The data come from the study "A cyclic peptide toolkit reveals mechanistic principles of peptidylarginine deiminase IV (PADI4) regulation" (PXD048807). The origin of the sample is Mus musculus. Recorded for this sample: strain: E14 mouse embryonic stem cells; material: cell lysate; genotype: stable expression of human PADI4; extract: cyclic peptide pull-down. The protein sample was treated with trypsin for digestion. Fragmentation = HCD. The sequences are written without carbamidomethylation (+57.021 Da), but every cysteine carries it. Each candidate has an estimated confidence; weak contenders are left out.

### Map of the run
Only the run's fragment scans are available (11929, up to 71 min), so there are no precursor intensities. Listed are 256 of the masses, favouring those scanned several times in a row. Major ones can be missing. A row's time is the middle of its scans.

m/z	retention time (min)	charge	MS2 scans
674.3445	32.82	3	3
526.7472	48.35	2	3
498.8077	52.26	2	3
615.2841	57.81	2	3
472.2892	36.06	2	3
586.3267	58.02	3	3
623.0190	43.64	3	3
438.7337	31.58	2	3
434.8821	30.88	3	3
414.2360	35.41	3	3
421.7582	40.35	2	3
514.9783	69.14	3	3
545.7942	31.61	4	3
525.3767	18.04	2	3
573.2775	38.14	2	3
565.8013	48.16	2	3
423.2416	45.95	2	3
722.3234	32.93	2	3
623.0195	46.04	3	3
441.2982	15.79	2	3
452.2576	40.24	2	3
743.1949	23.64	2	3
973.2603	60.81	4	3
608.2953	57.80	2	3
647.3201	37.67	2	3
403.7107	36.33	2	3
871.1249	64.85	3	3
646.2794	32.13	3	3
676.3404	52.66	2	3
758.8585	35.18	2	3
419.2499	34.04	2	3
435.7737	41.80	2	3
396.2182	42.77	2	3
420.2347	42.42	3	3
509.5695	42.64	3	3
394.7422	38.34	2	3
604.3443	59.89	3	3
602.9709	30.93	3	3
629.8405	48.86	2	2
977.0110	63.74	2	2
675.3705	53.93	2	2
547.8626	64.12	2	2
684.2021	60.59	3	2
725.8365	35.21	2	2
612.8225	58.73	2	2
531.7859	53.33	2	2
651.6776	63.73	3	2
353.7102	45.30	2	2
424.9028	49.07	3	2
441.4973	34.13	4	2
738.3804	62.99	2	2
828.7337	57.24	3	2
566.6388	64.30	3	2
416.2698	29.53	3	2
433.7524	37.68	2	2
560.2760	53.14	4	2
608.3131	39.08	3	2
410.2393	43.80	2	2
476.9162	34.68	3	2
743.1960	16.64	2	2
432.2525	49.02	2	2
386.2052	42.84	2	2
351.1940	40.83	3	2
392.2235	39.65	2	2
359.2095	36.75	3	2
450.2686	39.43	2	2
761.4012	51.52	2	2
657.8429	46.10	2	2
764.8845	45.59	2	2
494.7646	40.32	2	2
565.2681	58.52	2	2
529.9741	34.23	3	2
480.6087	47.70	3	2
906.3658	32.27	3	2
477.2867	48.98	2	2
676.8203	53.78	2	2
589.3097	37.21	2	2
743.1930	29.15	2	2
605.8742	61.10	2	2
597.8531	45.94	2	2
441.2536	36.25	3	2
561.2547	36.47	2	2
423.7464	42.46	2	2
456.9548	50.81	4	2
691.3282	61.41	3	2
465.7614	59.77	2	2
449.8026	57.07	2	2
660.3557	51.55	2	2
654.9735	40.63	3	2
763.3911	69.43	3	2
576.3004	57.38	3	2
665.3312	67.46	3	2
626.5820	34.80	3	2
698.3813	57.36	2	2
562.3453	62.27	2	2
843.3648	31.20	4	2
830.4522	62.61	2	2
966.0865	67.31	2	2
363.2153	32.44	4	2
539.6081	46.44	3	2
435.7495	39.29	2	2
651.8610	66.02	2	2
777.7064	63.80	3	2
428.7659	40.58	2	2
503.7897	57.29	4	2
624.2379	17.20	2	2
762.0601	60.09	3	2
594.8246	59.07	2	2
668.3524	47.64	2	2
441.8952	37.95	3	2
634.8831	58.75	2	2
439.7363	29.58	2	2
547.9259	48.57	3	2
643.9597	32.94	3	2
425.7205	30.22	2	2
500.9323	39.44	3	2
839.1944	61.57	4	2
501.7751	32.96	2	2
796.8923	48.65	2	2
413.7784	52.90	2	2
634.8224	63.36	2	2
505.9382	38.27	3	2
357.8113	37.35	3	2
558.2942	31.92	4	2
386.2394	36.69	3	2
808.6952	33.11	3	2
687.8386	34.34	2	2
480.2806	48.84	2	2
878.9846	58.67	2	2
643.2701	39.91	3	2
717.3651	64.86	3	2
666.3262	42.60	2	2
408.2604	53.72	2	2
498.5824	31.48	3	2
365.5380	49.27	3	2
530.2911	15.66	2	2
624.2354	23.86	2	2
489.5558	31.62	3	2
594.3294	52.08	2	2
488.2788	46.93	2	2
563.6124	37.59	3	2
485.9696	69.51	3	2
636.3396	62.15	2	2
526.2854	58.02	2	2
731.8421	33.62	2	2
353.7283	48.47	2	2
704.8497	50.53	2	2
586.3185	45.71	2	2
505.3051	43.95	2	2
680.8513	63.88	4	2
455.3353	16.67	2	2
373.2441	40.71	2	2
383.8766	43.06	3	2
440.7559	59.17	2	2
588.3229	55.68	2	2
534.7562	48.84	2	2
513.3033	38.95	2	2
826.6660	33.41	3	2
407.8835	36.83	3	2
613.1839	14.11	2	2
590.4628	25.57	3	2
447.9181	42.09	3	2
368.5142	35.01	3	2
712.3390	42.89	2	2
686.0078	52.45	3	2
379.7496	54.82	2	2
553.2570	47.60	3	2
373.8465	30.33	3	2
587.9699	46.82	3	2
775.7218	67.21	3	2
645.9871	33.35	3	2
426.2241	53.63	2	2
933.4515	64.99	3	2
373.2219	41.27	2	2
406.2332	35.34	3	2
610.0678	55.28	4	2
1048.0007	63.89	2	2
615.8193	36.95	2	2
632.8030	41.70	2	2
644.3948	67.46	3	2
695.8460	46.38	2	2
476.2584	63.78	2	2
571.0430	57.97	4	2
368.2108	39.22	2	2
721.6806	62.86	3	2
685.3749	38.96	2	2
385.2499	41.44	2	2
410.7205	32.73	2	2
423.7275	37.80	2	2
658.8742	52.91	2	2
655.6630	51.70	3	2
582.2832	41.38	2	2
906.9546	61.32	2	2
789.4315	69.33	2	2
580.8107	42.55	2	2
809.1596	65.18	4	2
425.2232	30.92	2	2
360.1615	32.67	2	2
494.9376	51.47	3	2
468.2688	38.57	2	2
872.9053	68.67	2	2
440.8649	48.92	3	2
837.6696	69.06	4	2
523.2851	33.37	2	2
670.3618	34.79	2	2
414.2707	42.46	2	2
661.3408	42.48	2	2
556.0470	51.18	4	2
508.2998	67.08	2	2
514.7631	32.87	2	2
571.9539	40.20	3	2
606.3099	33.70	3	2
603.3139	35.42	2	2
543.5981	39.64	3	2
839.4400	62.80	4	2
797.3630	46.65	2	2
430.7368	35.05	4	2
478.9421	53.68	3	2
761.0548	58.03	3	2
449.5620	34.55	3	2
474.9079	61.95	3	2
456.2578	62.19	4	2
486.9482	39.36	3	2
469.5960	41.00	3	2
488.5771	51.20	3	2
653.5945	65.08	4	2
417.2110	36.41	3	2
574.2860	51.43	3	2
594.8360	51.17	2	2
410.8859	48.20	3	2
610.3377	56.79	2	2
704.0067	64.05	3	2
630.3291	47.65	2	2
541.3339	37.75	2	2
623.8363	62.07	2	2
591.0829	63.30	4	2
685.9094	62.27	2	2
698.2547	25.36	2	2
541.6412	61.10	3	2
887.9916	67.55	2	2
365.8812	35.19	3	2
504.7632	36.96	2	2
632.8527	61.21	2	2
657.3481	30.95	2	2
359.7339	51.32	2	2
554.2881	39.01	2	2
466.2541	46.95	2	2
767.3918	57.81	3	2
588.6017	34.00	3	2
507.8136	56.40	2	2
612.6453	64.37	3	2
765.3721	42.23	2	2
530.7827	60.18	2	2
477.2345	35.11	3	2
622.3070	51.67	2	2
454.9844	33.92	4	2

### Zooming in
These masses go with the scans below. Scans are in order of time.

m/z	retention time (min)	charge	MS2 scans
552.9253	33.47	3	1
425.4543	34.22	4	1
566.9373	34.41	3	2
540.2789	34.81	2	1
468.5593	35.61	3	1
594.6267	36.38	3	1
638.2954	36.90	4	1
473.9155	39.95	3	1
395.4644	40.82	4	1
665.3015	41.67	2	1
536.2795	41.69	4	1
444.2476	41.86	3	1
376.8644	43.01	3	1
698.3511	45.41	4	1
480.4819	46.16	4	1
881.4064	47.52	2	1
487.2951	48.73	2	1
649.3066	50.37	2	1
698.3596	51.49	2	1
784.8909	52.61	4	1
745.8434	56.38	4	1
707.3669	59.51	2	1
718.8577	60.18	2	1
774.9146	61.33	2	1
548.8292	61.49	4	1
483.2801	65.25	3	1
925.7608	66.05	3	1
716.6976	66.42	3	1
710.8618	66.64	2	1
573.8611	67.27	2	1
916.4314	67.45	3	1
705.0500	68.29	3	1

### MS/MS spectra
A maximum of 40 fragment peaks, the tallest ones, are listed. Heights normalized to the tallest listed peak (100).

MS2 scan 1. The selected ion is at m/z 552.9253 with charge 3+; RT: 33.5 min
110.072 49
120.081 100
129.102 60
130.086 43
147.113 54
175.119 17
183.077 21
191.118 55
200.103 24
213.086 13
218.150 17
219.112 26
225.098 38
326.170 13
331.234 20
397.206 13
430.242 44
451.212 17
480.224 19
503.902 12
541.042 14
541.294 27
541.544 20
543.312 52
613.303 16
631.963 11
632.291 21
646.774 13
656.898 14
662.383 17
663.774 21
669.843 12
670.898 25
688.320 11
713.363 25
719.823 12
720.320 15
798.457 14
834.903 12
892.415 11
Fragment ions: 147.113 -> y1 +K | 218.150 -> y2 +A | 331.234 -> y3 +L | 543.312 -> y5 +PD | 451.212 -> y11+++ | 719.823 -> y12++ +S | 480.224 -> y12+++ | 503.902 -> y13+++ +A | 219.112 -> b2 +FA | 663.774 -> b11++ | 720.320 -> b12++ +L | 129.102 -> y1-H2O | 130.086 -> y1-NH3 | 191.118 -> a2 | 213.086 -> int. PD | 225.098 -> int. SH | 326.170 -> int. PDL | 397.206 -> int. PDLA | 110.072 -> H immonium | 120.081 -> F immonium
Possible peptides:
1. FASHCLM[Oxidation]NHPDLAK | good, 90%

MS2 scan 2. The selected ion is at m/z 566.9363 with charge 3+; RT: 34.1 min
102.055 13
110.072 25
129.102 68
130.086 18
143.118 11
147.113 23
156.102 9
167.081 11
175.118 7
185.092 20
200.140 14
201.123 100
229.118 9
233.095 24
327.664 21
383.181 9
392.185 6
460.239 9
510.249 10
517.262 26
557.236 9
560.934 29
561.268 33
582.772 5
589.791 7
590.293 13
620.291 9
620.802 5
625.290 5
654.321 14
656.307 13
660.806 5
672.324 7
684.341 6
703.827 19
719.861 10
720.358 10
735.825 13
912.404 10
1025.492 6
Fragment ions: 147.113 -> y1 +K | 460.239 -> y4 +PSE | 517.262 -> y5 +G | 654.321 -> y6 +H | 327.664 -> y6++ | 392.185 -> y7++ +E | 912.404 -> y8 +E | 1025.492 -> y9 +I | 684.341 -> y12++ +KDV | 719.861 -> y13++ +A | 620.291 -> b11++ | 129.102 -> y1-H2O | 130.086 -> y1-NH3 | 383.181 -> y7-H2O++ | 557.236 -> b5-H2O | 656.307 -> b6-H2O | 582.772 -> b10-H2O++ | 102.055 -> a1 | 233.095 -> a2 | 560.934 -> precursor-H2O+++ | 561.268 -> precursor-NH3+++ | 167.081 -> int. PS-H2O | 185.092 -> int. PS | 200.140 -> int. AK | 110.072 -> H immonium | 720.358 -> y13++ M+1
Possible peptides:
1. EMAKDVIEEHGPSEK | firm, 99%

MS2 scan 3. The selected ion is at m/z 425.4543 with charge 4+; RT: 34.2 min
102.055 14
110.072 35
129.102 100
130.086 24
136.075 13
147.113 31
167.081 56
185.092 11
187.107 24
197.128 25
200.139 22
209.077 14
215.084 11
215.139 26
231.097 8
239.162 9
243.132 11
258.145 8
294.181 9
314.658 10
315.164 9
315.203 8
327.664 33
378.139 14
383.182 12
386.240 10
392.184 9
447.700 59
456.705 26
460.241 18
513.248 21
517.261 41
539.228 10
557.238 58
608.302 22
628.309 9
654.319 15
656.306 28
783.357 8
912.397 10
The same neutral mass as scan 2, at another charge and at about the same time. Shared peaks include scan 2's y1, y4, y5, y6, y6++, y7++ and y8.
Fragment ions: 147.113 -> y1 +K | 460.241 -> y4 +PSE | 517.261 -> y5 +G | 654.319 -> y6 +H | 327.664 -> y6++ | 783.357 -> y7 +E | 392.184 -> y7++ | 912.397 -> y8 +E | 456.705 -> y8++ | 513.248 -> y9++ +I | 129.102 -> y1-H2O | 130.086 -> y1-NH3 | 258.145 -> y2-H2O | 383.182 -> y7-H2O++ | 447.700 -> y8-H2O++ | 557.238 -> b5-H2O | 656.306 -> b6-H2O | 102.055 -> a1 | 167.081 -> int. PS-H2O | 185.092 -> int. PS | 200.139 -> int. AK | 215.139 -> int. IE-CO | 243.132 -> int. IE | 315.164 -> int. AKD | 110.072 -> H immonium
Possible peptides:
1. EMAKDVIEEHGPSEK | firm, 99%

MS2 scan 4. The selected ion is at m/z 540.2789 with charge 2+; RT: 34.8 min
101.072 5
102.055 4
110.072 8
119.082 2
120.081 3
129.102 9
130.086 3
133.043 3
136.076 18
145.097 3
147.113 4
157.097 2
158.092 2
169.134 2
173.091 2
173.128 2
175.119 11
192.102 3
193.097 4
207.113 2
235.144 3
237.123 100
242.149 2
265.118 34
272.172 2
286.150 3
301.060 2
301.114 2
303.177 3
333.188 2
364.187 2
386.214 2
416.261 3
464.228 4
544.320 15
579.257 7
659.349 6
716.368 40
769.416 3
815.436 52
Fragment ions: 175.119 -> y1 +R | 303.177 -> y2 +Q | 416.261 -> y3 +L | 544.320 -> y4 +Q | 659.349 -> y5 +D | 716.368 -> y6 +G | 815.436 -> y7 +V | 265.118 -> b2 +TY | 364.187 -> b3 +V | 158.092 -> y1-NH3 | 286.150 -> y2-NH3 | 237.123 -> a2 | 129.102 -> int. VG-CO | 157.097 -> int. VG | 242.149 -> int. QL | 301.114 -> int. GDQ | 101.072 -> Q immonium | 136.076 -> Y immonium
Possible peptides:
1. TYVGDQLQR | firm, 99%

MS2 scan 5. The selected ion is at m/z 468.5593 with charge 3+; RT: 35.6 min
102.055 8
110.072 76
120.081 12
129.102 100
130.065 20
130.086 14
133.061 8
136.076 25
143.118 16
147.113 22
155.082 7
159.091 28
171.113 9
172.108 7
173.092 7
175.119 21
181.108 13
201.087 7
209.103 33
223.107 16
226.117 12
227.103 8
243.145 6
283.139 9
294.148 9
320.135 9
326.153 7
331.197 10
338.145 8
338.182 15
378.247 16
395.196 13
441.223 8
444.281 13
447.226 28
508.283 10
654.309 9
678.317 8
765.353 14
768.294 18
Fragment ions: 147.113 -> y1 +K | 294.148 -> y2 +M[Oxidation] | 395.196 -> y3 +T | 508.283 -> y4 +I | 209.103 -> b2 +HA | 338.145 -> b3 +E | 768.294 -> b6 +EWD | 129.102 -> y1-H2O | 130.086 -> y1-NH3 | 331.197 -> y3-CH4SO | 444.281 -> y4-CH4SO | 320.135 -> b3-H2O | 181.108 -> a2 | 447.226 -> precursor-CH4SO+++ | 102.055 -> E immonium | 110.072 -> H immonium | 159.091 -> W immonium
Possible peptides:
1. HAEEWDKITM[Oxidation]K | firm, 99%

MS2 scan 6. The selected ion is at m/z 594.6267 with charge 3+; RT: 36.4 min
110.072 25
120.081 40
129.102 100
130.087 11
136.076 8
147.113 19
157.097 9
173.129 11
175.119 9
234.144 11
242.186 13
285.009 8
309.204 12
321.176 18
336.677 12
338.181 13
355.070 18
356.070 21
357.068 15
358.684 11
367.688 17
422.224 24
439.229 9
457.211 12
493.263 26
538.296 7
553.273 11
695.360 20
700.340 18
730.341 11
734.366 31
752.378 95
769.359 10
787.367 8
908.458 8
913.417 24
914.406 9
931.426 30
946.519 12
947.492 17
Fragment ions: 147.113 -> y1 +K | 234.144 -> y2 +S | 321.176 -> y3 +S | 422.224 -> y4 +T | 493.263 -> y5 +A | 695.360 -> y7 +TT | 752.378 -> y8 +G | 908.458 -> y10 +GV | 338.181 -> b3 +SIH | 439.229 -> b4 +T | 553.273 -> b5 +N | 700.340 -> b6 +F | 787.367 -> b7 +S | 931.426 -> b9 +SG | 129.102 -> y1-H2O | 130.087 -> y1-NH3 | 734.366 -> y8-H2O | 367.688 -> y8-H2O++ | 769.359 -> b7-H2O | 913.417 -> b9-H2O | 914.406 -> b9-NH3 | 457.211 -> b9-H2O++ | 173.129 -> a2 | 157.097 -> int. GV | 110.072 -> H immonium | 120.081 -> F immonium
Possible peptides:
1. SIHTNFSSGVGTTATSSK | firm, 99%

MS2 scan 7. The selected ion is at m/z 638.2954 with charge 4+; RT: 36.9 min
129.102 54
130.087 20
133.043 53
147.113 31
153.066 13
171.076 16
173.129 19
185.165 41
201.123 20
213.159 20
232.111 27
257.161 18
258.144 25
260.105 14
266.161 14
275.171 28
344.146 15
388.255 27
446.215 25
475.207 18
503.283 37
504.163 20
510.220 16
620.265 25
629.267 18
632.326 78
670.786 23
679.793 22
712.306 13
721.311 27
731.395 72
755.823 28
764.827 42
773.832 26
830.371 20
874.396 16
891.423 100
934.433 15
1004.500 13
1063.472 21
Fragment ions: 147.113 -> y1 +K | 275.171 -> y2 +Q | 388.255 -> y3 +I | 503.283 -> y4 +D | 632.326 -> y5 +E | 731.395 -> y6 +V | 891.423 -> y7 +C | 446.215 -> y7++ | 1004.500 -> y8 +L | 266.161 -> b2 +KH | 629.267 -> b11++ | 679.793 -> b12++ +T | 773.832 -> b14++ +TS | 830.371 -> b15++ +L | 129.102 -> y1-H2O | 130.087 -> y1-NH3 | 257.161 -> y2-H2O | 258.144 -> y2-NH3 | 874.396 -> y7-NH3 | 620.265 -> b11-H2O++ | 670.786 -> b12-H2O++ | 721.311 -> b13-H2O++ | 764.827 -> b14-H2O++ | 173.129 -> int. SL-CO | 201.123 -> int. SL | 232.111 -> int. CV-CO | 260.105 -> int. CV | 344.146 -> int. VED | 133.043 -> C(cam) immonium
Possible peptides:
1. KHKDNEDESSSTTSLCVEDIQK | firm, 99%

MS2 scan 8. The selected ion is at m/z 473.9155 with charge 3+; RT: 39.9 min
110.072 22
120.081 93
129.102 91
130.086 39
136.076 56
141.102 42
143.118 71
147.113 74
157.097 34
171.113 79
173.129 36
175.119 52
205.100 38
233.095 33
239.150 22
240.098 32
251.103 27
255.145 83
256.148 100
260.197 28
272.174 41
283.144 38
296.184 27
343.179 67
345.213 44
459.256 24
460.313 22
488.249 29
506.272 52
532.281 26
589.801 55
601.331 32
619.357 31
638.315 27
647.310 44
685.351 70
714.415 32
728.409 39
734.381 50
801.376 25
Fragment ions: 147.113 -> y1 +K | 345.213 -> y3 +PT | 459.256 -> y4 +N | 685.351 -> y6 +PE | 343.179 -> y6++ | 506.272 -> b4 | 619.357 -> b5 +L | 734.381 -> b6 +D | 129.102 -> y1-H2O | 130.086 -> y1-NH3 | 239.150 -> b2-NH3 | 120.081 -> b2-NH3++ | 136.076 -> Y immonium
Possible peptides:
1. VRYSLDPENPTK as its M+1 isotope | good, 90%

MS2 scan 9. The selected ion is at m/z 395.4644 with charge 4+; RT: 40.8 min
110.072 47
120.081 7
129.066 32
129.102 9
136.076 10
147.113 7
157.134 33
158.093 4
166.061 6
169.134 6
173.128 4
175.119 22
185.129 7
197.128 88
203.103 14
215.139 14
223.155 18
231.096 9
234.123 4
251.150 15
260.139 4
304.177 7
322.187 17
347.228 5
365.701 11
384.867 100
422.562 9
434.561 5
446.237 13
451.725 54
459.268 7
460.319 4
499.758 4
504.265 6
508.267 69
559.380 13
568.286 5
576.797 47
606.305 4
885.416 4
Fragment ions: 175.119 -> y1 +R | 459.268 -> y4 +NAV | 365.701 -> y6++ +RD | 451.725 -> y8++ +GD | 508.267 -> y9++ +I | 576.797 -> y10++ +H | 384.867 -> y10+++ | 422.562 -> y11+++ +I | 446.237 -> y12+++ +A | 158.093 -> y1-NH3 | 885.416 -> y8-NH3 | 499.758 -> y9-NH3++ | 568.286 -> y10-NH3++ | 215.139 -> a2 | 157.134 -> int. IA-CO | 185.129 -> int. IA | 223.155 -> int. IH-CO | 251.150 -> int. IH | 322.187 -> int. AIH | 110.072 -> H immonium
Possible peptides:
1. EIAIHIGDRDNAVR | firm, 99%

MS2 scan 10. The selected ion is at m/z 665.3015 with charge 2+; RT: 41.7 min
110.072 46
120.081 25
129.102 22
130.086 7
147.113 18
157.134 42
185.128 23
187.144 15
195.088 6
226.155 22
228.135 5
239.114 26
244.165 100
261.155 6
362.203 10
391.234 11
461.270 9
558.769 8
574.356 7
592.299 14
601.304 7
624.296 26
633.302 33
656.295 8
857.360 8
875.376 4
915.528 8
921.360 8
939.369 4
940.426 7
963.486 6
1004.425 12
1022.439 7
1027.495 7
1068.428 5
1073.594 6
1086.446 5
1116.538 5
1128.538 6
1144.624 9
Fragment ions: 147.113 -> y1 +K | 244.165 -> y2 +P | 391.234 -> y3 +F | 239.114 -> b2 +HT | 939.369 -> b8 | 1086.446 -> b9 +F | 129.102 -> y1-H2O | 130.086 -> y1-NH3 | 226.155 -> y2-H2O | 1027.495 -> y9-CH4SO | 1128.538 -> y10-CH4SO | 875.376 -> b8-CH4SO | 921.360 -> b8-H2O | 1022.439 -> b9-CH4SO | 1068.428 -> b9-H2O | 633.302 -> precursor-CH4SO++ | 656.295 -> precursor-H2O++ | 110.072 -> H immonium | 120.081 -> F immonium
Possible peptides:
1. HTM[Oxidation]M[Oxidation]FSATFPK | good, 90%

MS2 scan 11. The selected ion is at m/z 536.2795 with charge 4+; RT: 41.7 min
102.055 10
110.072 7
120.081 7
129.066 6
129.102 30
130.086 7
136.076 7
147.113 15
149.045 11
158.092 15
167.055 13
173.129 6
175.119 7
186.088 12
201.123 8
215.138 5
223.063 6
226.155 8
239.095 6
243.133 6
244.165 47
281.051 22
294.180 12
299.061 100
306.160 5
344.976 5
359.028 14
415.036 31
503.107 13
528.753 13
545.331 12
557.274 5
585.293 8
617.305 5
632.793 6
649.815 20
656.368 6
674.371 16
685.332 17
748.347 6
Fragment ions: 147.113 -> y1 +K | 244.165 -> y2 +P | 545.331 -> y5 +TTV | 674.371 -> y6 +E | 656.368 -> y13++ | 186.088 -> b2 +NA | 528.753 -> b11++ | 585.293 -> b12++ +L | 649.815 -> b13++ +E | 685.332 -> b14++ +A | 129.102 -> y1-H2O | 130.086 -> y1-NH3 | 226.155 -> y2-H2O | 158.092 -> a2 | 102.055 -> E immonium | 110.072 -> H immonium
Possible peptides:
1. NASVNAHHGPALEAVETTVPK | firm, 99%

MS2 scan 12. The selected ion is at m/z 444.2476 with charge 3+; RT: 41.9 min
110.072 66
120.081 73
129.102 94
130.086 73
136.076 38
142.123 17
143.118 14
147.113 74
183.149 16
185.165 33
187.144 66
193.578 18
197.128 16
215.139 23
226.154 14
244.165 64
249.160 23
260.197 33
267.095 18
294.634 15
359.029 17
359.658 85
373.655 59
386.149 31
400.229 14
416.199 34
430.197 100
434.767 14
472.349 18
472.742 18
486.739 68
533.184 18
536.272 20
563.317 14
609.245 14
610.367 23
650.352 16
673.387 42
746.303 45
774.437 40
Fragment ions: 147.113 -> y1 +K | 260.197 -> y2 +L | 472.349 -> y4 +LV | 609.245 -> b4 | 746.303 -> b5 +H | 373.655 -> b5++ | 430.197 -> b6++ +L | 486.739 -> b7++ +L | 536.272 -> b8++ +V | 129.102 -> y1-H2O | 130.086 -> y1-NH3 | 110.072 -> H immonium | 136.076 -> Y immonium
Possible peptides:
1. YRECHLLVLK | firm, 99%

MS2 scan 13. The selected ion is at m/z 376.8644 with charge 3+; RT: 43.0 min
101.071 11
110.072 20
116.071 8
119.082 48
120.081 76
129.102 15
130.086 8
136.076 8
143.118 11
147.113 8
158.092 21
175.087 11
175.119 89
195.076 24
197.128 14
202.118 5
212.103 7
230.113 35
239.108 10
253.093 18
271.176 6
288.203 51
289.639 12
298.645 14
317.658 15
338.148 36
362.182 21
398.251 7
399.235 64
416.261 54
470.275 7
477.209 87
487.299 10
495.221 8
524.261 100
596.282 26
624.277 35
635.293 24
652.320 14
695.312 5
Fragment ions: 175.119 -> y1 +R | 288.203 -> y2 +L | 416.261 -> y3 +Q | 487.299 -> y4 +A | 495.221 -> b4 | 158.092 -> y1-NH3 | 271.176 -> y2-NH3 | 398.251 -> y3-H2O | 399.235 -> y3-NH3 | 470.275 -> y4-NH3 | 362.182 -> b3-H2O | 477.209 -> b4-H2O | 239.108 -> b4-H2O++ | 624.277 -> b5-H2O | 695.312 -> b6-H2O | 253.093 -> int. HD | 101.071 -> Q immonium | 110.072 -> H immonium | 120.081 -> F immonium
Possible peptides:
1. EIHDFAQLR | firm, 99%

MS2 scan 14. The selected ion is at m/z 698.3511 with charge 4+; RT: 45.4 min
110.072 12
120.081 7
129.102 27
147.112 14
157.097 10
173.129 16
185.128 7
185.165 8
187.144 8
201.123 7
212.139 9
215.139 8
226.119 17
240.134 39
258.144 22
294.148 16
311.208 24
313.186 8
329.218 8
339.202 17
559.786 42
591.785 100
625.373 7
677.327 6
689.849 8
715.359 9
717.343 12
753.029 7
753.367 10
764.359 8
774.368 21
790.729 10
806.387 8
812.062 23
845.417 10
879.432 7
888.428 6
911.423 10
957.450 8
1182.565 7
Fragment ions: 147.112 -> y1 +K | 294.148 -> y2 +M[Oxidation] | 806.387 -> y6 | 717.343 -> y12++ | 774.368 -> y20+++ | 812.062 -> y21+++ +I | 157.097 -> b2 +VG | 258.144 -> b3 +T | 240.134 -> b3-H2O | 339.202 -> b4-H2O | 129.102 -> a2 | 313.186 -> int. PSK | 110.072 -> H immonium | 120.081 -> F immonium
Possible peptides:
1. VGTVIGSNKLEQMPSKEDAVEHFM[Oxidation]K | good, 90%

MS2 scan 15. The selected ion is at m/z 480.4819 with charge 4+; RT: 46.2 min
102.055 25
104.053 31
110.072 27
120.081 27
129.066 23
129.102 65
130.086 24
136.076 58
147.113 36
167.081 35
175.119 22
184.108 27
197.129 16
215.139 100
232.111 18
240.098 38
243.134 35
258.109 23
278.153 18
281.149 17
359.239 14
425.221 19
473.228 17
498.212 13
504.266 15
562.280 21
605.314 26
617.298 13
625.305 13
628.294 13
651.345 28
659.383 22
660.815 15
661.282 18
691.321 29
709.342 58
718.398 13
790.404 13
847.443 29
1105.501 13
Fragment ions: 147.113 -> y1 +K | 278.153 -> y2 +M | 425.221 -> y3 +F | 562.280 -> y4 +H | 691.321 -> y5 +E | 1105.501 -> y9 | 617.298 -> y10++ +K | 660.815 -> y11++ +S | 709.342 -> y12++ +P | 473.228 -> y12+++ | 243.134 -> b2 +LE | 129.102 -> y1-H2O | 130.086 -> y1-NH3 | 215.139 -> a2 | 240.098 -> int. EQ-H2O | 258.109 -> int. EQ | 628.294 -> int. PSKEDA | 102.055 -> E immonium | 104.053 -> M immonium | 110.072 -> H immonium | 120.081 -> F immonium
Possible peptides:
1. LEQMPSKEDAVEHFMK | firm, 99%

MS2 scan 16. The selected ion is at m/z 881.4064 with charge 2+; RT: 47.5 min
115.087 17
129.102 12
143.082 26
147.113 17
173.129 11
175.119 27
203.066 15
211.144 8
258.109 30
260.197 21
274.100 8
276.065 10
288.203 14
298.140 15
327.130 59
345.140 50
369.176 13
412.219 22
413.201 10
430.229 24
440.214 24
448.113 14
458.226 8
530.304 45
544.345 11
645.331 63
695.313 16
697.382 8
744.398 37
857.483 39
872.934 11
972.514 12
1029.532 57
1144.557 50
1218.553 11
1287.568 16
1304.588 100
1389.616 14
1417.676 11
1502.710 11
Fragment ions: 175.119 -> y1 +R | 288.203 -> y2 +I | 530.304 -> y4 +NQ | 645.331 -> y5 +D | 744.398 -> y6 +V | 857.483 -> y7 +L | 972.514 -> y8 +D | 1029.532 -> y9 +G | 1144.557 -> y10 +D | 1304.588 -> y11 +C | 1417.676 -> y12 +I | 143.082 -> b2 +AA | 258.109 -> b3 +D | 345.140 -> b4 +S | 458.226 -> b5 +I | 1287.568 -> y11-NH3 | 327.130 -> b4-H2O | 440.214 -> b5-H2O | 115.087 -> a2 | 430.229 -> a5 | 203.066 -> int. DS | 276.065 -> int. CD | 448.113 -> int. CDGD
Possible peptides:
1. AADSICDGDLVDNQIR | firm, 99%
Probable co-eluting peptide: RGPCIIYNEDNGIIK [z=2] - 147.113 -> y1 | 260.197 -> y2 | 544.345 -> y5 | 697.382 -> b6 | 1218.553 -> b10 | 1389.616 -> b12 | 1502.710 -> b13

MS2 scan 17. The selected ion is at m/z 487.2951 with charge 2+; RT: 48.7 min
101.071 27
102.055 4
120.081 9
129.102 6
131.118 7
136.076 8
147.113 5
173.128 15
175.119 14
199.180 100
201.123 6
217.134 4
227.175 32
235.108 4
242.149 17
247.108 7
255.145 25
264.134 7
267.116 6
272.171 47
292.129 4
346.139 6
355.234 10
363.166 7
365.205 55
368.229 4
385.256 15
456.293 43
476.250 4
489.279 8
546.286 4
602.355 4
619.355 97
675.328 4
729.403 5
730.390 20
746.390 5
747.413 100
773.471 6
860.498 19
Fragment ions: 175.119 -> y1 +R | 272.171 -> y2 +P | 385.256 -> y3 +L | 456.293 -> y4 +A | 619.355 -> y5 +Y | 747.413 -> y6 +Q | 860.498 -> y7 +L | 227.175 -> b2 +IL | 355.234 -> b3 +Q | 255.145 -> y2-NH3 | 368.229 -> y3-NH3 | 730.390 -> y6-NH3 | 199.180 -> a2 | 235.108 -> int. YA | 242.149 -> int. LQ | 264.134 -> int. QY-CO | 292.129 -> int. QY | 363.166 -> int. QYA | 476.250 -> int. LQYA | 101.071 -> Q immonium | 136.076 -> Y immonium
Possible peptides:
1. ILQYALPR | firm, 99%

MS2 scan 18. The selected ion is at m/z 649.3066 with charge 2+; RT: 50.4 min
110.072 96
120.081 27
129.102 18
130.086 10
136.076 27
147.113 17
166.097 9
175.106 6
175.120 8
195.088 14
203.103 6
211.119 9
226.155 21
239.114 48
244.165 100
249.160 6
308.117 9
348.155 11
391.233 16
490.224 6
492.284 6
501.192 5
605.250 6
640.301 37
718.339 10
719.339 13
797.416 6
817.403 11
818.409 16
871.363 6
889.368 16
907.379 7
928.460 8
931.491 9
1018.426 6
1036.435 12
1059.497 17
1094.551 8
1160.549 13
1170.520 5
Against scan 10, this peptide measures about 31.99 Da lighter. Shared peaks include that scan's b2, y1, y2 and y3. Moved by the same mass: scan 10's b8 to 907.379.
Fragment ions: 147.113 -> y1 +K | 244.165 -> y2 +P | 391.233 -> y3 +F | 492.284 -> y4 +T | 797.416 -> y7 +FSA | 928.460 -> y8 +M | 1059.497 -> y9 +M | 1160.549 -> y10 +T | 239.114 -> b2 +HT | 501.192 -> b4 +MM | 907.379 -> b8 | 129.102 -> y1-H2O | 130.086 -> y1-NH3 | 226.155 -> y2-H2O | 889.368 -> b8-H2O | 1036.435 -> b9-H2O | 211.119 -> a2 | 640.301 -> precursor-H2O++ | 110.072 -> H immonium | 120.081 -> F immonium
Possible peptides:
1. HTMMFSATFPK | firm, 99%
Probable co-eluting peptide: TTYLVLDEADR [z=2] - 175.120 -> y1 | 203.103 -> b2 | 490.224 -> y4 | 605.250 -> y5 | 718.339 -> y6 | 817.403 -> y7

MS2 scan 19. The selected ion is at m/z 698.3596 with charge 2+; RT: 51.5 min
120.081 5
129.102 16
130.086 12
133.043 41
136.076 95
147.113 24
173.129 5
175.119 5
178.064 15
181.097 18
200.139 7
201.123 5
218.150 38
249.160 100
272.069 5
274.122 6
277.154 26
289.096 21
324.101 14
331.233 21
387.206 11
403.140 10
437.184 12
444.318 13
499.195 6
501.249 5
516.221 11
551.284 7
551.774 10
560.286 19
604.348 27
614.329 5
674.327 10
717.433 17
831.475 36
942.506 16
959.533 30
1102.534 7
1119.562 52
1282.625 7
Fragment ions: 147.113 -> y1 +K | 218.150 -> y2 +A | 331.233 -> y3 +L | 444.318 -> y4 +L | 604.348 -> y5 +C | 717.433 -> y6 +L | 831.475 -> y7 +N | 959.533 -> y8 +Q | 1119.562 -> y9 +C | 560.286 -> y9++ | 1282.625 -> y10 +Y | 277.154 -> b2 +IY | 437.184 -> b3 +C | 129.102 -> y1-H2O | 130.086 -> y1-NH3 | 200.139 -> y2-H2O | 201.123 -> y2-NH3 | 942.506 -> y8-NH3 | 1102.534 -> y9-NH3 | 551.774 -> y9-NH3++ | 249.160 -> a2 | 274.122 -> int. LC | 289.096 -> int. CQ | 324.101 -> int. YC | 387.206 -> int. LCL | 403.140 -> int. CQN | 501.249 -> int. NLCL | 516.221 -> int. CQNL | 133.043 -> C(cam) immonium | 136.076 -> Y immonium
Possible peptides:
1. IYCQNLCLLAK | firm, 99%

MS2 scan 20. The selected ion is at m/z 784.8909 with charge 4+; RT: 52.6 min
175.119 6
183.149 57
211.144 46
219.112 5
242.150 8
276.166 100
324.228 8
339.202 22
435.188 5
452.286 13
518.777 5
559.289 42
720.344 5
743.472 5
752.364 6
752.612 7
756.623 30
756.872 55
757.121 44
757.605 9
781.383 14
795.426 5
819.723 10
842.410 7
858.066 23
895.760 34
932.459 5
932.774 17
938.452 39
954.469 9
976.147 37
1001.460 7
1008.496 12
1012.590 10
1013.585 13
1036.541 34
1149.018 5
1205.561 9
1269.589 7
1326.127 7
Fragment ions: 175.119 -> y1 +R | 276.166 -> y2 +T | 559.289 -> y10++ | 1001.460 -> y18++ | 781.383 -> y21+++ +AIR | 819.723 -> y22+++ +D | 858.066 -> y23+++ +D | 895.760 -> y24+++ +L | 938.452 -> y25+++ +Q | 976.147 -> y26+++ +L | 1008.496 -> y27+++ +P | 756.623 -> y27++++ | 211.144 -> b2 +LP | 324.228 -> b3 +L | 452.286 -> b4 +Q | 795.426 -> b7 +LDD | 954.469 -> b26+++ | 183.149 -> a2 | 242.150 -> int. LQ | 339.202 -> int. PLQ | 756.872 -> y27++++ M+1 | 757.121 -> y27++++ M+2
Possible peptides:
1. LPLQLDDAIRPEVEGEEDGRATVNQDTR | good, 90%

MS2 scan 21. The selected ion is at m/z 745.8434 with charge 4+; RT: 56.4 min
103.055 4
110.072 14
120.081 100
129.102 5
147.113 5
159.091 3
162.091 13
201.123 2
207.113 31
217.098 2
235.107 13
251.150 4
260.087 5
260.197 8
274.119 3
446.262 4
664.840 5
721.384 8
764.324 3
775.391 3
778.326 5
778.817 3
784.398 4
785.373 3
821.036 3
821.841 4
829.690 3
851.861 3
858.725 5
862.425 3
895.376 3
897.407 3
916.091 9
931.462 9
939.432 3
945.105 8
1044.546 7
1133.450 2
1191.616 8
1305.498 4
Fragment ions: 147.113 -> y1 +K | 260.197 -> y2 +I | 446.262 -> y4 +GE | 784.398 -> y7 +SNH | 931.462 -> y8 +F | 1044.546 -> y9 +L | 1191.616 -> y10 +F | 664.840 -> y11++ +H | 721.384 -> y12++ +L | 821.036 -> y20+++ | 916.091 -> y23+++ +GDL | 945.105 -> y24+++ +S | 235.107 -> b2 +FS | 895.376 -> b15++ | 129.102 -> y1-H2O | 217.098 -> b2-H2O | 274.119 -> b3-H2O | 207.113 -> a2 | 251.150 -> int. LH | 260.087 -> int. SGD | 110.072 -> H immonium | 120.081 -> F immonium
Possible peptides:
1. FSGDLDDQTCREDLHFLFSNHGEIK | firm, 99%

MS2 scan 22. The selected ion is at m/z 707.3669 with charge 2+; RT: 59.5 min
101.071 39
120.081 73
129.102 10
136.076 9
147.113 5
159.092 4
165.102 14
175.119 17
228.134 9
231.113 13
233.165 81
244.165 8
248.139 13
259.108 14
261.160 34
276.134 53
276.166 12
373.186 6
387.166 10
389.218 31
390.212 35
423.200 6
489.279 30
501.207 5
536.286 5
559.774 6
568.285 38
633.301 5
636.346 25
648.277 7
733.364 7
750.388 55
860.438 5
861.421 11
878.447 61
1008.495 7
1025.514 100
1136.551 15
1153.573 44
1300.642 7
Fragment ions: 175.119 -> y1 +R | 276.166 -> y2 +T | 390.212 -> y3 +N | 489.279 -> y4 +V | 636.346 -> y5 +F | 750.388 -> y6 +N | 878.447 -> y7 +Q | 1025.514 -> y8 +F | 1153.573 -> y9 +Q | 1300.642 -> y10 +F | 261.160 -> b2 +IF | 389.218 -> b3 +Q | 536.286 -> b4 +F | 373.186 -> y3-NH3 | 733.364 -> y6-NH3 | 860.438 -> y7-H2O | 861.421 -> y7-NH3 | 1008.495 -> y8-NH3 | 1136.551 -> y9-NH3 | 568.285 -> y9-H2O++ | 233.165 -> a2 | 248.139 -> int. FQ-CO | 276.134 -> int. FQ | 423.200 -> int. FQF | 101.071 -> Q immonium | 120.081 -> F immonium
Possible peptides:
1. IFQFQNFVNTR | firm, 99%

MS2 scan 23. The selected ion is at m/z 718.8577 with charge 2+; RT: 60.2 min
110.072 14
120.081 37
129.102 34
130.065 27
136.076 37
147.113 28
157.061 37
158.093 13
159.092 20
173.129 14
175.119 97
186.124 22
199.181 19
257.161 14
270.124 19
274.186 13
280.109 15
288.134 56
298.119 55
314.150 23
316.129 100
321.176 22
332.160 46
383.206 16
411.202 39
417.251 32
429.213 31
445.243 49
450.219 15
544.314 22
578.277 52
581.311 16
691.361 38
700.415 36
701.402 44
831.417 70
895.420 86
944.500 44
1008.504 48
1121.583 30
Fragment ions: 147.113 -> y1 +K | 321.176 -> y3 +SS | 450.219 -> y4 +E | 578.277 -> y6 +GA | 691.361 -> y7 +L | 895.420 -> y9 +GM[Oxidation] | 1008.504 -> y10 +L | 1121.583 -> y11 +L | 316.129 -> b2 +EW | 429.213 -> b3 +L | 129.102 -> y1-H2O | 831.417 -> y9-CH4SO | 944.500 -> y10-CH4SO | 298.119 -> b2-H2O | 411.202 -> b3-H2O | 581.311 -> b5-H2O | 288.134 -> a2 | 159.092 -> W immonium
Possible peptides:
1. EWLLGM[Oxidation]LGAESSK | firm, 99%

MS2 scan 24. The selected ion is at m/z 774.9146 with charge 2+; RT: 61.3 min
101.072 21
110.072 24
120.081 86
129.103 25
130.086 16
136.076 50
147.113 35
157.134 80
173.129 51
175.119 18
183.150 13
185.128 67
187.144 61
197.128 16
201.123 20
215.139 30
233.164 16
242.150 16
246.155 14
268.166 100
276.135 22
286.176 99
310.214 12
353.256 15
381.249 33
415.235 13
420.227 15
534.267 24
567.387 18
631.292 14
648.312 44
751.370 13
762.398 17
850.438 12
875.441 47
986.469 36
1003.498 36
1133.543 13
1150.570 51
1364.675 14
Fragment ions: 147.113 -> y1 +K | 420.227 -> y3 +CL | 534.267 -> y4 +N | 648.312 -> y5 +N | 875.441 -> y7 +NI | 1003.498 -> y8 +Q | 1150.570 -> y9 +F | 185.128 -> b2 +AL | 286.176 -> b3 +T | 129.103 -> y1-H2O | 130.086 -> y1-NH3 | 631.292 -> y5-NH3 | 986.469 -> y8-NH3 | 1133.543 -> y9-NH3 | 268.166 -> b3-H2O | 381.249 -> b4-H2O | 157.134 -> a2 | 187.144 -> int. LT-CO | 197.128 -> int. LT-H2O | 215.139 -> int. LT | 276.135 -> int. FQ | 101.072 -> Q immonium | 120.081 -> F immonium
Possible peptides:
1. ALTLFQNINNCLK | firm, 99%

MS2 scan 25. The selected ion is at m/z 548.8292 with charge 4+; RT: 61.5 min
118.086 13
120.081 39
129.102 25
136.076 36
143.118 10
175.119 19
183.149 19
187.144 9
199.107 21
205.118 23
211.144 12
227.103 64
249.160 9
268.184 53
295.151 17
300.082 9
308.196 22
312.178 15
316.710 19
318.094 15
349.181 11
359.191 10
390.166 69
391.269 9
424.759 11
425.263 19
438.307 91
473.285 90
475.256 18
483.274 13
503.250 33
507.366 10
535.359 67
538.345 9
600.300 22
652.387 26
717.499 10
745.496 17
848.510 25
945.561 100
Fragment ions: 175.119 -> y1 +R | 312.178 -> y2 +H | 425.263 -> y3 +I | 538.345 -> y4 +L | 652.387 -> y5 +N | 848.510 -> y7 +PV | 424.759 -> y7++ | 945.561 -> y8 +P | 473.285 -> y8++ | 483.274 -> y12+++ | 438.307 -> b4 | 535.359 -> b5 +P | 268.184 -> b5++ | 316.710 -> b6++ +P | 745.496 -> b7 +I | 295.151 -> y2-NH3 | 211.144 -> b2-NH3 | 308.196 -> b3-NH3 | 507.366 -> a5 | 717.499 -> a7 | 199.107 -> int. PE-CO | 227.103 -> int. PE | 390.166 -> int. PEY | 503.250 -> int. IPEY | 600.300 -> int. PIPEY | 136.076 -> Y immonium
Possible peptides:
1. KVPIPPIPEYLPPVNLIHR | firm, 99%

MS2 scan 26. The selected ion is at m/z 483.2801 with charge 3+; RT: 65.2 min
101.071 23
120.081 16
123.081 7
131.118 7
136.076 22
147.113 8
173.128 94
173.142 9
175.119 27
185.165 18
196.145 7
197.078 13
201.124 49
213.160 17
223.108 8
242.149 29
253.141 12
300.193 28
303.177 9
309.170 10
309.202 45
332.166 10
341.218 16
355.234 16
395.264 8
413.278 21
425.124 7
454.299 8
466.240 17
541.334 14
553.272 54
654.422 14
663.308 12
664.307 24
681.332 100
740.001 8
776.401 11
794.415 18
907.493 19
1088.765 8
Fragment ions: 175.119 -> y1 +R | 303.177 -> y2 +Q | 466.240 -> y3 +Y | 553.272 -> y4 +S | 681.332 -> y5 +Q | 794.415 -> y6 +I | 907.493 -> y7 +L | 201.124 -> b2 +SL | 300.193 -> b3 +V | 413.278 -> b4 +L | 541.334 -> b5 +Q | 654.422 -> b6 +L | 664.307 -> y5-NH3 | 332.166 -> y5-H2O++ | 776.401 -> y6-H2O | 395.264 -> b4-H2O | 173.128 -> a2 | 185.165 -> int. LV-CO | 213.160 -> int. LV | 242.149 -> int. LQ | 341.218 -> int. VLQ | 355.234 -> int. LQL | 454.299 -> int. LVLQ | 101.071 -> Q immonium | 136.076 -> Y immonium
Possible peptides:
1. SLVLQLIQSYQR | firm, 99%

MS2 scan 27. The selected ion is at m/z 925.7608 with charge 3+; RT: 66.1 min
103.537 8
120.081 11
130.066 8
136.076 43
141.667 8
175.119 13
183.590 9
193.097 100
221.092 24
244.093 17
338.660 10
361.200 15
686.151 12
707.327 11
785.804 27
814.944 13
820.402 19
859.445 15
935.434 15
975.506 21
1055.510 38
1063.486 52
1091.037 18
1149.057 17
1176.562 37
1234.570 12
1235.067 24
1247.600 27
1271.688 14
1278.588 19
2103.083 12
Fragment ions: 814.944 -> y14++ | 975.506 -> y17++ +SFS | 1055.510 -> y18++ +C | 1091.037 -> y19++ +A | 1234.570 -> y22++ +GDD | 221.092 -> b2 +GY | 193.097 -> a2 | 120.081 -> F immonium | 136.076 -> Y immonium | 1235.067 -> y22++ M+1
Possible peptides:
1. GYSGDDACSFSSFRPATLTVTNFFK | good, 90%

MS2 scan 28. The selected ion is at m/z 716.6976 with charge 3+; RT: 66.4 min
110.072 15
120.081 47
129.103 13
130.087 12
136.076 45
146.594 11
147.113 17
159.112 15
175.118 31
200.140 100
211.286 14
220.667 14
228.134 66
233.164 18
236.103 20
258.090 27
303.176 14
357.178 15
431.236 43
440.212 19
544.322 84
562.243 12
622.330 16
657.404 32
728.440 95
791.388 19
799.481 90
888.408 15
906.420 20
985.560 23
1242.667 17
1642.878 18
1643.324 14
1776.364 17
Fragment ions: 175.118 -> y1 +R | 303.176 -> y2 +Q | 431.236 -> y3 +Q | 544.322 -> y4 +L | 657.404 -> y5 +I | 728.440 -> y6 +A | 799.481 -> y7 +A | 1242.667 -> y11 | 228.134 -> b2 +NL | 357.178 -> b3 +E | 791.388 -> b7 | 906.420 -> b8 +D | 440.212 -> b4-H2O | 888.408 -> b8-H2O | 200.140 -> a2 | 258.090 -> int. PC | 136.076 -> Y immonium
Possible peptides:
1. NLETYGLDPCSVAAILQQR | firm, 99%

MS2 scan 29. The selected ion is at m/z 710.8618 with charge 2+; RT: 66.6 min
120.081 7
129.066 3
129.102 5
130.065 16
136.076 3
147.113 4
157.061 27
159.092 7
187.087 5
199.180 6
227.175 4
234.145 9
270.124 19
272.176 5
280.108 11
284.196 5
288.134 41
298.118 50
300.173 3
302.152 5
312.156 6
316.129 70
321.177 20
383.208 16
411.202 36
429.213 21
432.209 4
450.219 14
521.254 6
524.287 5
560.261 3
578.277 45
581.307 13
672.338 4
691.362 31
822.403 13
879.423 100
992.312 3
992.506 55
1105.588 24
Compared with scan 23, the neutral mass is about 15.99 Da lighter. Shared peaks include that scan's b2, b3, y1, y3, y4, y6 and y7. Moved by the same mass: that scan's y9 to 879.423, y10 to 992.506, y11 to 1105.588.
Fragment ions: 147.113 -> y1 +K | 234.145 -> y2 +S | 321.177 -> y3 +S | 450.219 -> y4 +E | 521.254 -> y5 +A | 578.277 -> y6 +G | 691.362 -> y7 +L | 822.403 -> y8 +M | 879.423 -> y9 +G | 992.506 -> y10 +L | 1105.588 -> y11 +L | 316.129 -> b2 +EW | 429.213 -> b3 +L | 129.102 -> y1-H2O | 432.209 -> y4-H2O | 298.118 -> b2-H2O | 411.202 -> b3-H2O | 524.287 -> b4-H2O | 581.307 -> b5-H2O | 288.134 -> a2 | 129.066 -> int. GA | 199.180 -> int. LL-CO | 227.175 -> int. LL | 272.176 -> int. WL-CO | 284.196 -> int. LLG | 300.173 -> int. WL | 302.152 -> int. LGM | 159.092 -> W immonium
Possible peptides:
1. EWLLGMLGAESSK | firm, 99%

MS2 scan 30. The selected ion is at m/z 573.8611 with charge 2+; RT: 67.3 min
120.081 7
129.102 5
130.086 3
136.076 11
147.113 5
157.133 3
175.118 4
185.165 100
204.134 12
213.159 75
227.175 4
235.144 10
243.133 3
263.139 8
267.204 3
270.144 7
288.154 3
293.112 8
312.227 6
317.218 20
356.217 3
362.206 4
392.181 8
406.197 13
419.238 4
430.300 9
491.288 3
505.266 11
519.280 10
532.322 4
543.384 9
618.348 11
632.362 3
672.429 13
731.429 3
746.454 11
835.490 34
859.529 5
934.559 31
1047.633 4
Fragment ions: 147.113 -> y1 +K | 204.134 -> y2 +G | 317.218 -> y3 +L | 430.300 -> y4 +L | 543.384 -> y5 +L | 672.429 -> y6 +E | 835.490 -> y7 +Y | 934.559 -> y8 +V | 1047.633 -> y9 +L | 213.159 -> b2 +VL | 312.227 -> b3 +V | 129.102 -> y1-H2O | 130.086 -> y1-NH3 | 185.165 -> a2 | 227.175 -> int. LL | 235.144 -> int. VY-CO | 243.133 -> int. EL | 263.139 -> int. VY | 293.112 -> int. YE | 356.217 -> int. ELL | 392.181 -> int. VYE | 406.197 -> int. YEL | 505.266 -> int. LVYE | 519.280 -> int. YELL | 136.076 -> Y immonium
Possible peptides:
1. VLVYELLLGK | firm, 99%

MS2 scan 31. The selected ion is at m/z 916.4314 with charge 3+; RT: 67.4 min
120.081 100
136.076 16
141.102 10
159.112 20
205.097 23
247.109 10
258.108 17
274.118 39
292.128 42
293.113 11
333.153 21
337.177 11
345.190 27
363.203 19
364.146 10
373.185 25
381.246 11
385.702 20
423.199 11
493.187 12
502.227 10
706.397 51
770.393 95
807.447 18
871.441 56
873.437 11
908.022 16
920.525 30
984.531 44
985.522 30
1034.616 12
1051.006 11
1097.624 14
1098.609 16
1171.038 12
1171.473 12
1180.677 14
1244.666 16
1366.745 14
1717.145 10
Fragment ions: 423.199 -> y3 +M[Oxidation]TR | 337.177 -> y5++ +HI | 770.393 -> y6 +P | 385.702 -> y6++ | 871.441 -> y7 +T | 984.531 -> y8 +L | 1097.624 -> y9 +I | 1244.666 -> y10 +F | 205.097 -> b2 +FG | 292.128 -> b3 +S | 1171.473 -> b10 | 706.397 -> y6-CH4SO | 807.447 -> y7-CH4SO | 920.525 -> y8-CH4SO | 1180.677 -> y10-CH4SO | 274.118 -> b3-H2O | 373.185 -> b4-H2O | 502.227 -> b5-NH3 | 258.108 -> int. QE | 293.113 -> int. EY | 333.153 -> int. FGQ | 493.187 -> int. CFGQ | 120.081 -> F immonium | 136.076 -> Y immonium
Possible peptides:
1. FGSVQEYEACFGQFILTPHIM[Oxidation]TR | good, 90%

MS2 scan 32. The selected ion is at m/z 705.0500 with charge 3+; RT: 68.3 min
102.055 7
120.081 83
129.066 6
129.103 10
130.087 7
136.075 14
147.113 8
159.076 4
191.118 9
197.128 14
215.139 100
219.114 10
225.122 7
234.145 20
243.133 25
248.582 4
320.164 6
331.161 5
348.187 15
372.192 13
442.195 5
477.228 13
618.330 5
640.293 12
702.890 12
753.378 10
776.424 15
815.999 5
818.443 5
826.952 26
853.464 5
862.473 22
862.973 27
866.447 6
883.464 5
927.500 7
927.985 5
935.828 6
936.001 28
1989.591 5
Fragment ions: 147.113 -> y1 +K | 234.145 -> y2 +S | 348.187 -> y3 +N | 477.228 -> y4 +E | 640.293 -> y5 +Y | 753.378 -> y6 +L | 866.447 -> y7 +L | 702.890 -> y12++ | 776.424 -> y13++ +F | 826.952 -> y14++ +T | 862.473 -> y15++ +A | 936.001 -> y16++ +F | 243.133 -> b2 +EI | 883.464 -> b15++ | 129.103 -> y1-H2O | 130.087 -> y1-NH3 | 331.161 -> y3-NH3 | 818.443 -> y14-NH3++ | 853.464 -> y15-H2O++ | 927.500 -> y16-NH3++ | 225.122 -> b2-H2O | 372.192 -> b3-H2O | 102.055 -> a1 | 215.139 -> a2 | 191.118 -> int. FA-CO | 219.114 -> int. FA | 120.081 -> F immonium | 136.075 -> Y immonium | 862.973 -> y15++ M+1
Possible peptides:
1. EIFATFTRPLALLYENSK | firm, 99%

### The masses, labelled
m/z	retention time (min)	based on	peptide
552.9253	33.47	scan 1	FASHCLM[Oxidation]NHPDLAK
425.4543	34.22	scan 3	EMAKDVIEEHGPSEK
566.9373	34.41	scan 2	EMAKDVIEEHGPSEK
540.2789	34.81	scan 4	TYVGDQLQR
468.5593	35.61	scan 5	HAEEWDKITM[Oxidation]K
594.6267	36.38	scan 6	SIHTNFSSGVGTTATSSK
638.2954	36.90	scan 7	KHKDNEDESSSTTSLCVEDIQK
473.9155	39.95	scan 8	VRYSLDPENPTK as its M+1 isotope
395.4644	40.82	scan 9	EIAIHIGDRDNAVR
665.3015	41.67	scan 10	HTM[Oxidation]M[Oxidation]FSATFPK
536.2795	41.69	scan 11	NASVNAHHGPALEAVETTVPK
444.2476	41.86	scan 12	YRECHLLVLK
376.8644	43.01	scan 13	EIHDFAQLR
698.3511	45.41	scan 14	VGTVIGSNKLEQMPSKEDAVEHFM[Oxidation]K
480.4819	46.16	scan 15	LEQMPSKEDAVEHFMK
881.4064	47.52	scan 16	AADSICDGDLVDNQIR
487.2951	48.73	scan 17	ILQYALPR
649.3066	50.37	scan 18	HTMMFSATFPK
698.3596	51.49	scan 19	IYCQNLCLLAK
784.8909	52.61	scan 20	LPLQLDDAIRPEVEGEEDGRATVNQDTR
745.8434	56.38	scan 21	FSGDLDDQTCREDLHFLFSNHGEIK
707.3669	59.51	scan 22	IFQFQNFVNTR
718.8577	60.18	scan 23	EWLLGM[Oxidation]LGAESSK
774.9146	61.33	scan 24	ALTLFQNINNCLK
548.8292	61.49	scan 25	KVPIPPIPEYLPPVNLIHR
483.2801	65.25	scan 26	SLVLQLIQSYQR
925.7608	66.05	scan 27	GYSGDDACSFSSFRPATLTVTNFFK
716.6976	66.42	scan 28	NLETYGLDPCSVAAILQQR
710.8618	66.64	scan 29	EWLLGMLGAESSK
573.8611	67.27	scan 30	VLVYELLLGK
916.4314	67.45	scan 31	FGSVQEYEACFGQFILTPHIM[Oxidation]TR
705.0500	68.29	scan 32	EIFATFTRPLALLYENSK